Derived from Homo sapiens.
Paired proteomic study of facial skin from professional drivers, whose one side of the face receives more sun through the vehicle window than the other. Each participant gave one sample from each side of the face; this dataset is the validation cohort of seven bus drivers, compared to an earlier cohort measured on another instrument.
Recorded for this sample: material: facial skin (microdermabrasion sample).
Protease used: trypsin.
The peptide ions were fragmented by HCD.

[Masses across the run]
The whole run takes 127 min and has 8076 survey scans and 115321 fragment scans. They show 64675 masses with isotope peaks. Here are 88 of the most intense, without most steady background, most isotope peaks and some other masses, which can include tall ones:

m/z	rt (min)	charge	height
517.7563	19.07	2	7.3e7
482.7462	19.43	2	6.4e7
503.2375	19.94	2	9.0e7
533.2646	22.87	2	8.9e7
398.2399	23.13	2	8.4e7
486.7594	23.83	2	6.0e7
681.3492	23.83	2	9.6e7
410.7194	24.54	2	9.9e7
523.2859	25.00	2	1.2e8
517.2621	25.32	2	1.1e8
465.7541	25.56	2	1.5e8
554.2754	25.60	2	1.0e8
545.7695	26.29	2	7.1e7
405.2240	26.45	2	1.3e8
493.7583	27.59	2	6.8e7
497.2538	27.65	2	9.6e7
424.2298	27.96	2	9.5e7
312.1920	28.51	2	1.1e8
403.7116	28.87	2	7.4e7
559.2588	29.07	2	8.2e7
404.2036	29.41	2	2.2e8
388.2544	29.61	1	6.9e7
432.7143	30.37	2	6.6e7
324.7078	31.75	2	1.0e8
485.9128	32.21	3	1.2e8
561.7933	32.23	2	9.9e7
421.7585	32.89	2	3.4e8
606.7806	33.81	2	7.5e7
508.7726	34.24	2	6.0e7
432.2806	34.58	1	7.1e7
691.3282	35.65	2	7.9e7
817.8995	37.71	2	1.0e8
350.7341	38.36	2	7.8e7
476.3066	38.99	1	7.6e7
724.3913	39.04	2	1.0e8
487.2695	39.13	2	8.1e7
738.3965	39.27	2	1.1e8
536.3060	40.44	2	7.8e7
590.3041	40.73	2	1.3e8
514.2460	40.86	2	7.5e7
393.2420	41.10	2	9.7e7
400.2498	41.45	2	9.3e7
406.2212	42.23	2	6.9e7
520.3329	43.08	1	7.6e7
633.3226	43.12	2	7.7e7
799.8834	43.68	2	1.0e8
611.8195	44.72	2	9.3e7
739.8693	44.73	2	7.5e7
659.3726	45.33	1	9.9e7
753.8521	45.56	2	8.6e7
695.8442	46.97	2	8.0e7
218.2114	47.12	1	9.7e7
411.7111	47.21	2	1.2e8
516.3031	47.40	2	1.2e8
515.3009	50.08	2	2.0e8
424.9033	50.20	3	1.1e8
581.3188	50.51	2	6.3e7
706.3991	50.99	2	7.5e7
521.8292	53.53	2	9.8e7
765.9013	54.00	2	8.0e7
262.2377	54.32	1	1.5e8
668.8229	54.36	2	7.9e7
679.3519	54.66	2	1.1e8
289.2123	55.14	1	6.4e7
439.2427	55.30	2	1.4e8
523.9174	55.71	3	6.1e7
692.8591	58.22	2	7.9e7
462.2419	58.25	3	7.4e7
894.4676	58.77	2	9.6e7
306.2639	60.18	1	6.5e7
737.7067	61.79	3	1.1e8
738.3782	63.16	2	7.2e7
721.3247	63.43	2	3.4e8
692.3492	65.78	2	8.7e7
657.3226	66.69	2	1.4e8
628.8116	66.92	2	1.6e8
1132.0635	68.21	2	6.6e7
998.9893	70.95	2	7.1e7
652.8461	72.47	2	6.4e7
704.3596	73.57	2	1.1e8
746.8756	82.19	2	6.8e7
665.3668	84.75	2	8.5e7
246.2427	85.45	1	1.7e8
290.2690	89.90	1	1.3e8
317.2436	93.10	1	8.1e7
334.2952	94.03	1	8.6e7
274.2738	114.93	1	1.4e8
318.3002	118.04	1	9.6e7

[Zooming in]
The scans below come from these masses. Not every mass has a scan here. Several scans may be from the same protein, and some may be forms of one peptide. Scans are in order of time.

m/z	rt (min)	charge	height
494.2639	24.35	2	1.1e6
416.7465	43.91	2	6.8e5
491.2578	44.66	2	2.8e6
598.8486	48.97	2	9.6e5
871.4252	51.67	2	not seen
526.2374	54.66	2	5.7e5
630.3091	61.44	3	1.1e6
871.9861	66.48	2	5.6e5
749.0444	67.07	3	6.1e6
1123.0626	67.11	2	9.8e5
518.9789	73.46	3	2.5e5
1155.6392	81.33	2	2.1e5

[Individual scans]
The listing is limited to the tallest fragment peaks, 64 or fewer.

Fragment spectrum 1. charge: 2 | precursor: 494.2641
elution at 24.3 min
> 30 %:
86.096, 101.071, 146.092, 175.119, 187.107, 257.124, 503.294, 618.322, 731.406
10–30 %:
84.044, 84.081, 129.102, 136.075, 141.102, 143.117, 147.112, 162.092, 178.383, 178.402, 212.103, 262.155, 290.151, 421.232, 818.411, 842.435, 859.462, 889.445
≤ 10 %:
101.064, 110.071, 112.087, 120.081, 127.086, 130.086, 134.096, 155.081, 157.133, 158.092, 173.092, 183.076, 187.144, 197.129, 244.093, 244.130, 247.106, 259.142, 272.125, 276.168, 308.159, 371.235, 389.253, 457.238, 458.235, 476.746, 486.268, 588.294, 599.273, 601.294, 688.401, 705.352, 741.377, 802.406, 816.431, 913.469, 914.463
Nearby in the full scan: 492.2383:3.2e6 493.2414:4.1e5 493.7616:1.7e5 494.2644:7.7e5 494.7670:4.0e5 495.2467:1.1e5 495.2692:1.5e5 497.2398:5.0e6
Peaks accounted for:
* 175.119 = y1
* 276.168 = y2
* 389.253 = y3
* 503.294 = y4
* 618.322 = y5
* 731.406 = y6
* 859.462 = y7
* 257.124 = b2
* 599.273 = b5
* 158.092 = y1-NH3
* 259.142 = y2-NH3
* 486.268 = y4-NH3
* 601.294 = y5-NH3
* 842.435 = y7-NH3
* 421.232 = y7-H2O++
* 101.071 = a1
* 84.044 = imm Q-NH3
* 86.096 = imm L/I
* 112.087 = imm R-NH3
First choice: (cam)-AQIDNLTR
Certainty: strong
From: Desmoplakin (DSP, P15924)

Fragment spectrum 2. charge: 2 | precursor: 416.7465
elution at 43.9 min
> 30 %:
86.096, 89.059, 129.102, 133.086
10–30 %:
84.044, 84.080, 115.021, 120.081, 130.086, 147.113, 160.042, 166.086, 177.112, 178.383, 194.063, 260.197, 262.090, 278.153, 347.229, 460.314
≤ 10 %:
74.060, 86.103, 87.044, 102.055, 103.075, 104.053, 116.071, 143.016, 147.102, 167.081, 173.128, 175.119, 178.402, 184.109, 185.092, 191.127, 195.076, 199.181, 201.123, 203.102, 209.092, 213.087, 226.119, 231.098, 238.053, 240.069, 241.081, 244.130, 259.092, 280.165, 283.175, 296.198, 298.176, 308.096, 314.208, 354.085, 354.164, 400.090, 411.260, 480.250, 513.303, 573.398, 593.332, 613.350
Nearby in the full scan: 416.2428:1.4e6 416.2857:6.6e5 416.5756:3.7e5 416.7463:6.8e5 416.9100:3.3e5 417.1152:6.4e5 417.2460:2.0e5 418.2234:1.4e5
Peaks accounted for:
* 147.113 = y1
* 260.197 = y2
* 347.229 = y3
* 460.314 = y4
* 573.398 = y5
* 259.092 = b2
* 129.102 = y1-H2O
* 130.086 = y1-NH3
* 241.081 = b2-H2O
* 354.164 = b3-H2O
* 102.055 = a1
* 231.098 = a2
* 296.198 = internal-LLS-H2O
* 314.208 = internal-LLS
* 84.044 = imm E-H2O
* 84.080 = imm K-NH3
* 86.096 = imm L/I
First choice: EELLSLK isolated at M+1
Certainty: weak
Close rivals: EEIISLK isolated at M+1 (weak)
These differ only by I and L, which have the same mass.
From: Desmoplakin (DSP, P15924) (or a close relative)

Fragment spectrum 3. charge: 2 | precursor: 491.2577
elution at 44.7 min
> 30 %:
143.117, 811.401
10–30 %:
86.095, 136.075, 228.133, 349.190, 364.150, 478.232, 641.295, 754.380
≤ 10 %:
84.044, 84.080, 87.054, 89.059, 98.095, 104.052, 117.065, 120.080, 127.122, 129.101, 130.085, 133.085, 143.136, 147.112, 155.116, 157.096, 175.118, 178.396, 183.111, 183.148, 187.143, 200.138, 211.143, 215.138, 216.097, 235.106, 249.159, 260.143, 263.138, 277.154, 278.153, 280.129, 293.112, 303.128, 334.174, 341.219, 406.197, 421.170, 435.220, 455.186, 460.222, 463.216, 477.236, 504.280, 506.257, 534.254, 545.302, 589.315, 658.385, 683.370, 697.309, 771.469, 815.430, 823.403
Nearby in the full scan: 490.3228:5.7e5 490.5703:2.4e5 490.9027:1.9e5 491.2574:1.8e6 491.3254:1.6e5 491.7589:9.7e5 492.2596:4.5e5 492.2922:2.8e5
Peaks accounted for:
* 147.112 = y1
* 278.153 = y2
* 349.190 = y3
* 478.232 = y4
* 641.295 = y5
* 754.380 = y6
* 811.401 = y7
* 228.133 = b2
* 341.219 = b3
* 504.280 = b4
* 129.101 = y1-H2O
* 130.085 = y1-NH3
* 260.143 = y2-H2O
* 460.222 = y4-H2O
* 143.117 = a1
* 200.138 = a2
* 249.159 = internal-IY-CO
* 277.154 = internal-IY
* 293.112 = internal-YE
* 334.174 = internal-GIY
* 364.150 = internal-YEA
* 406.197 = internal-IYE
* 463.216 = internal-GIYE
* 477.236 = internal-IYEA
* 84.044 = imm E-H2O
* 84.080 = imm K-NH3
* 86.095 = imm L/I
* 104.052 = imm M
* 136.075 = imm Y
First choice: (cam)-LGIYEAMK
Certainty: strong
From: Desmoplakin (DSP, P15924)

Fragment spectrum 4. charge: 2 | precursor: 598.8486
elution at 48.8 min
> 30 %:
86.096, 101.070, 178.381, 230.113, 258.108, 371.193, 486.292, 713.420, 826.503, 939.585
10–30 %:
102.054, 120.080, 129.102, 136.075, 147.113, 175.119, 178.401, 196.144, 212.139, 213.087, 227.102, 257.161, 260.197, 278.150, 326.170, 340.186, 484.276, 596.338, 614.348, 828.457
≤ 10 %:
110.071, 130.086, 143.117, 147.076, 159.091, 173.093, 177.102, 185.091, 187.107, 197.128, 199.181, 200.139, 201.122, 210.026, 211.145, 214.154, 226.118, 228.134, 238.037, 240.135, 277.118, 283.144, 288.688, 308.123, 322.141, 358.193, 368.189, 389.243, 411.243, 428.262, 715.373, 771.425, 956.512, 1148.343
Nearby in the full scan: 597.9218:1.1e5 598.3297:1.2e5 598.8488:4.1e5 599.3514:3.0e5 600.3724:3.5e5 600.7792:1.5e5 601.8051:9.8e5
Peaks accounted for:
* 147.113 = y1
* 260.197 = y2
* 389.243 = y3
* 486.292 = y4
* 614.348 = y5
* 713.420 = y6
* 826.503 = y7
* 939.585 = y8
* 258.108 = b2
* 371.193 = b3
* 484.276 = b4
* 129.102 = y1-H2O
* 130.086 = y1-NH3
* 596.338 = y5-H2O
* 101.070 = a1
* 230.113 = a2
* 200.139 = internal-VQ-CO
* 226.118 = internal-QP
* 227.102 = internal-PE
* 228.134 = internal-VQ
* 340.186 = internal-PEL
* 86.096 = imm L/I
* 102.054 = imm E
First choice: (cam)-AELIVQPELK
Certainty: moderate
Close rivals: AE(cam)LIVQPELK (very weak)
The site of the modification is ambiguous.
From: Desmoplakin (DSP, P15924), if the peptide is right

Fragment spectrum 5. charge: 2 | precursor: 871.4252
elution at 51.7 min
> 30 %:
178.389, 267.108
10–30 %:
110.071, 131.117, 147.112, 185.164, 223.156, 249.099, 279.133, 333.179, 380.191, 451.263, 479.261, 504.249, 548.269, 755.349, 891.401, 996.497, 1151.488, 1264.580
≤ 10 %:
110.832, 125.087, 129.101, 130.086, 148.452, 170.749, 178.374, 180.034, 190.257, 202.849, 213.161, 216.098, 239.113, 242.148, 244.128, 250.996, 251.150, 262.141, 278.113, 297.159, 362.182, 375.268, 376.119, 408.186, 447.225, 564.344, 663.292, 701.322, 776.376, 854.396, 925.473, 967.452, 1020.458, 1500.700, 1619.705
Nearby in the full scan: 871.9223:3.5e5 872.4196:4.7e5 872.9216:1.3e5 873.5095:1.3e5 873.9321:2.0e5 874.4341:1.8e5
Peaks accounted for:
* 147.112 = y1
* 755.349 = y6
* 925.473 = y8
* 996.497 = y9
* 1500.700 = y14
* 242.148 = b2
* 1264.580 = b12
* 129.101 = y1-H2O
* 130.086 = y1-NH3
First choice: LQGSSC(cam)IAGIYNETTK
Certainty: strong
From: Desmoplakin (DSP, P15924)

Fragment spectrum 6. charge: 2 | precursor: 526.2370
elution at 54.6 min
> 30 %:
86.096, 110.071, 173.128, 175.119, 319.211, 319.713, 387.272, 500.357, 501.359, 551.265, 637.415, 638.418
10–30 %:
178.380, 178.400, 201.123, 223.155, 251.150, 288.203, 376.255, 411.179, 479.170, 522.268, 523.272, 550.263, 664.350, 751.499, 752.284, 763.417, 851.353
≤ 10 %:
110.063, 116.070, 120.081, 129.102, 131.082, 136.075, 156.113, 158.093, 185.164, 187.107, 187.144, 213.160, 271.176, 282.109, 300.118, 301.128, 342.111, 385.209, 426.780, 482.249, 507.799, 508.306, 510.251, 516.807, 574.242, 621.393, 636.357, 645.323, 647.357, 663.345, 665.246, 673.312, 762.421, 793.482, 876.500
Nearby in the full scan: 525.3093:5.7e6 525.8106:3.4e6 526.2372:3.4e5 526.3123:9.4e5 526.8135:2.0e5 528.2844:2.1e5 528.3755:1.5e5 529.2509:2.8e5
Peaks accounted for:
* 342.111 = y2
* 479.170 = y3
* 665.246 = y4
* 752.284 = y5
* 851.353 = y6
* 201.123 = b2
* 173.128 = a2
* 411.179 = internal-SWH
* 574.242 = internal-SWHY
* 86.096 = imm L/I
* 110.071 = imm H
* 136.075 = imm Y
First choice: SLVSWHYC(cam)
Certainty: moderate
From: Desmoplakin (DSP, P15924), if the peptide is right

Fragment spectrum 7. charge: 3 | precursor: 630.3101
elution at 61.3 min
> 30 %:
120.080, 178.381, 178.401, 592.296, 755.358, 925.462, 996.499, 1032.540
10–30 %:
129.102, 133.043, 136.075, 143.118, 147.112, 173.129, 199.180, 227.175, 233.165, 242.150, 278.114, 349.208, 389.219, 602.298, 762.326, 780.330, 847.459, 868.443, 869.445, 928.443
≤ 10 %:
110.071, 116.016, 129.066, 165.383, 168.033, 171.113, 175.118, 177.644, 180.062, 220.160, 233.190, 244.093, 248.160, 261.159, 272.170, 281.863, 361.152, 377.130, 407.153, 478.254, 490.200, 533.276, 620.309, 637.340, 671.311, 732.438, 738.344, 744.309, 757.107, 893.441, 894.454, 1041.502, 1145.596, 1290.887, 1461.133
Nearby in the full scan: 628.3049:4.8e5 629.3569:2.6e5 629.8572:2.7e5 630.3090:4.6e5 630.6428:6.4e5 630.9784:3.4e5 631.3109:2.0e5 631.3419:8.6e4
Compared with scan 5, the neutral mass is about 147.07 Da heavier. Recurring here: scan 5's y1, y6, y8 and y9. Moved by the same mass: that scan's b2 to 389.219 (b3 here).
Peaks accounted for:
* 147.112 = y1
* 248.160 = y2
* 349.208 = y3
* 478.254 = y4
* 592.296 = y5
* 755.358 = y6
* 868.443 = y7
* 925.462 = y8
* 996.499 = y9
* 261.159 = b2
* 389.219 = b3
* 533.276 = b5
* 620.309 = b6
* 780.330 = b7
* 129.102 = y1-H2O
* 602.298 = b6-H2O
* 762.326 = b7-H2O
* 233.165 = a2
* 129.066 = internal-AG
* 143.118 = internal-GI-CO
* 171.113 = internal-GI
* 242.150 = internal-LQ
* 244.093 = internal-NE
* 278.114 = internal-YN
* 361.152 = internal-SC(cam)I
* 407.153 = internal-YNE
* 120.080 = imm F
* 133.043 = imm C(cam)
* 136.075 = imm Y
* 869.445 = y7 13C
First choice: FLQGSSC(cam)IAGIYNETTK
Certainty: very strong
From: Desmoplakin (DSP, P15924)

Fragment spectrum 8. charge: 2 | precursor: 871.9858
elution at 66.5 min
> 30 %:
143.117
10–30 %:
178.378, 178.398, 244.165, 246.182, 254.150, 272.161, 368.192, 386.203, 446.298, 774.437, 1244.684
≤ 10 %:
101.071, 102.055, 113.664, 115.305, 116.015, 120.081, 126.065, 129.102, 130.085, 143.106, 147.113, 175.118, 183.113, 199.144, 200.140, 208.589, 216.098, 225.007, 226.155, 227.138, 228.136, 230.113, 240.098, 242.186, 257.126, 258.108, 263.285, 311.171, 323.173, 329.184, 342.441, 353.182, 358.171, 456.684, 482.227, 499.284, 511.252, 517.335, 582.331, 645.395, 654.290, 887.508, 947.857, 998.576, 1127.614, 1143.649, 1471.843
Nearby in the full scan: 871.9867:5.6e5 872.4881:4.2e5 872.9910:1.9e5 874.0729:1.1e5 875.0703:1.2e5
Peaks accounted for:
* 147.113 = y1
* 246.182 = y2
* 446.298 = y4
* 517.335 = y5
* 645.395 = y6
* 774.437 = y7
* 1244.684 = y11
* 272.161 = b2
* 386.203 = b3
* 499.284 = b4
* 129.102 = y1-H2O
* 130.085 = y1-NH3
* 254.150 = b2-H2O
* 368.192 = b3-H2O
* 582.331 = b5-H2O
* 143.117 = a1
* 244.165 = a2
* 200.140 = internal-NL-CO
* 216.098 = internal-TN
* 228.136 = internal-NL
* 230.113 = internal-TQ
* 240.098 = internal-EQ-H2O
* 257.126 = internal-QQ
* 258.108 = internal-EQ
* 311.171 = internal-TNL-H2O
* 329.184 = internal-TNL
* 358.171 = internal-TQQ
* 101.071 = imm Q
* 102.055 = imm E
First choice: (cam)-ITNLTQQLEQASIVK
Certainty: moderate
From: Desmoplakin (DSP, P15924), if the peptide is right

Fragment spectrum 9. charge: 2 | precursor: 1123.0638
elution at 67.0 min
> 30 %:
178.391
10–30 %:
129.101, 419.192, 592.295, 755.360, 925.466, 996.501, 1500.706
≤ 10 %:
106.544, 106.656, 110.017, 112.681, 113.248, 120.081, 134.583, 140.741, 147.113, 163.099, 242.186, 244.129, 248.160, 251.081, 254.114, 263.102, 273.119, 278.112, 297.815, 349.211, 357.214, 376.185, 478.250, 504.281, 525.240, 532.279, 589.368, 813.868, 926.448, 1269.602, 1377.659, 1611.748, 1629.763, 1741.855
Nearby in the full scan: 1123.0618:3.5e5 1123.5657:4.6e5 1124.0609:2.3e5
Against scan 7, this peptide measures about 356.20 Da heavier. Recurring here: that scan's y1, y2, y3, y4, y5, y6, y8 and y9.
Peaks accounted for:
* 147.113 = y1
* 248.160 = y2
* 349.211 = y3
* 478.250 = y4
* 592.295 = y5
* 755.360 = y6
* 925.466 = y8
* 996.501 = y9
* 1269.602 = y11
* 1500.706 = y14
* 1741.855 = y16
* 242.186 = b2
* 357.214 = b3
* 504.281 = b4
* 129.101 = y1-H2O
* 1611.748 = y15-NH3
* 244.129 = internal-KD
* 263.102 = internal-DF
* 273.119 = internal-QGS
* 278.112 = internal-YN
* 376.185 = internal-DFL
* 120.081 = imm F
First choice: IKDFLQGSSC(cam)IAGIYNETTK
Certainty: very strong
From: Desmoplakin (DSP, P15924)

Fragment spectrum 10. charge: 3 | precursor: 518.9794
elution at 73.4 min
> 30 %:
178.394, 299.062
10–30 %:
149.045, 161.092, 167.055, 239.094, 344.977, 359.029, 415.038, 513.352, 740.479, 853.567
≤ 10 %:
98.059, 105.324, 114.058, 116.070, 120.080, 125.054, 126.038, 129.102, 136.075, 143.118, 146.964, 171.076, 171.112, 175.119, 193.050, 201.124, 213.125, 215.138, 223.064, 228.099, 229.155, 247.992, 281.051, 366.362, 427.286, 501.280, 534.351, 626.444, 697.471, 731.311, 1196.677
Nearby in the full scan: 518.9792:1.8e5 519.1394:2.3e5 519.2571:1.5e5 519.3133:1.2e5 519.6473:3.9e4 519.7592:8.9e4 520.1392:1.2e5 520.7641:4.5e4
Peaks accounted for:
* 175.119 = y1
* 513.352 = y4
* 740.479 = y6
* 853.567 = y7
* 427.286 = y7++
* 534.351 = y9++
* 171.076 = b2-H2O
* 228.099 = b3-H2O
* 161.092 = a2
First choice: TSGLETLLNIPIKR
Certainty: strong
From: Desmoplakin (DSP, P15924)

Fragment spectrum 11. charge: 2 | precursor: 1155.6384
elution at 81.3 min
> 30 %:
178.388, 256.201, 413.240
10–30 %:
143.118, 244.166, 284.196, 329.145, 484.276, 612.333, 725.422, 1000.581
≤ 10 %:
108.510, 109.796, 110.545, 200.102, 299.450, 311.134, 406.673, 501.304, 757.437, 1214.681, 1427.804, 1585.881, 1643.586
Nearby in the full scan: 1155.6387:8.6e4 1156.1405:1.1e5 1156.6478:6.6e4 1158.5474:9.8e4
Peaks accounted for:
* 244.166 = y2
* 1000.581 = y9
* 1214.681 = y11
* 1427.804 = y14
* 1585.881 = y16
* 284.196 = b2
* 413.240 = b3
* 484.276 = b4
* 612.333 = b5
* 725.422 = b6
* 143.118 = a1
* 256.201 = a2
* 200.102 = internal-AQ
* 311.134 = internal-EAQ-H2O
* 329.145 = internal-EAQ
First choice: (cam)-LLEAQIASGGVVDPVNSVFLPK
Certainty: weak
From: Desmoplakin (DSP, P15924), if the peptide is right

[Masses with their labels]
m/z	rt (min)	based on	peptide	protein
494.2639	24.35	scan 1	(cam)-AQIDNLTR	DSP
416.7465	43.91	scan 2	EELLSLK isolated at M+1 (I or L uncertain)	DSP (or a close relative)
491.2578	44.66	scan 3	(cam)-LGIYEAMK	DSP
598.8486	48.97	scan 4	(cam)-AELIVQPELK (uncertain)	DSP, if the peptide is right
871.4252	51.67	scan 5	LQGSSC(cam)IAGIYNETTK	DSP
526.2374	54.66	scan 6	SLVSWHYC(cam) (uncertain)	DSP, if the peptide is right
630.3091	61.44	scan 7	FLQGSSC(cam)IAGIYNETTK	DSP
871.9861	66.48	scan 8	(cam)-ITNLTQQLEQASIVK (uncertain)	DSP, if the peptide is right
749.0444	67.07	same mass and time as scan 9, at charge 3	IKDFLQGSSC(cam)IAGIYNETTK	DSP
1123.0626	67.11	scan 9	IKDFLQGSSC(cam)IAGIYNETTK	DSP
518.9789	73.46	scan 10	TSGLETLLNIPIKR	DSP
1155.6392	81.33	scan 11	(cam)-LLEAQIASGGVVDPVNSVFLPK (only a guess)	DSP, if the peptide is right

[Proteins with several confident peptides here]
- Scans 1, 2, 3, 5, 7, 9 and 10: 7 peptides of Desmoplakin (DSP, P15924). These scans cover residues 969-982, 1357-1363, 1393-1400, 2250-2269 and 2272-2279 of its 2871 residues. 1 of the peptides could also come from a close relative. Scans 4, 6, 8 and 11 may belong here too.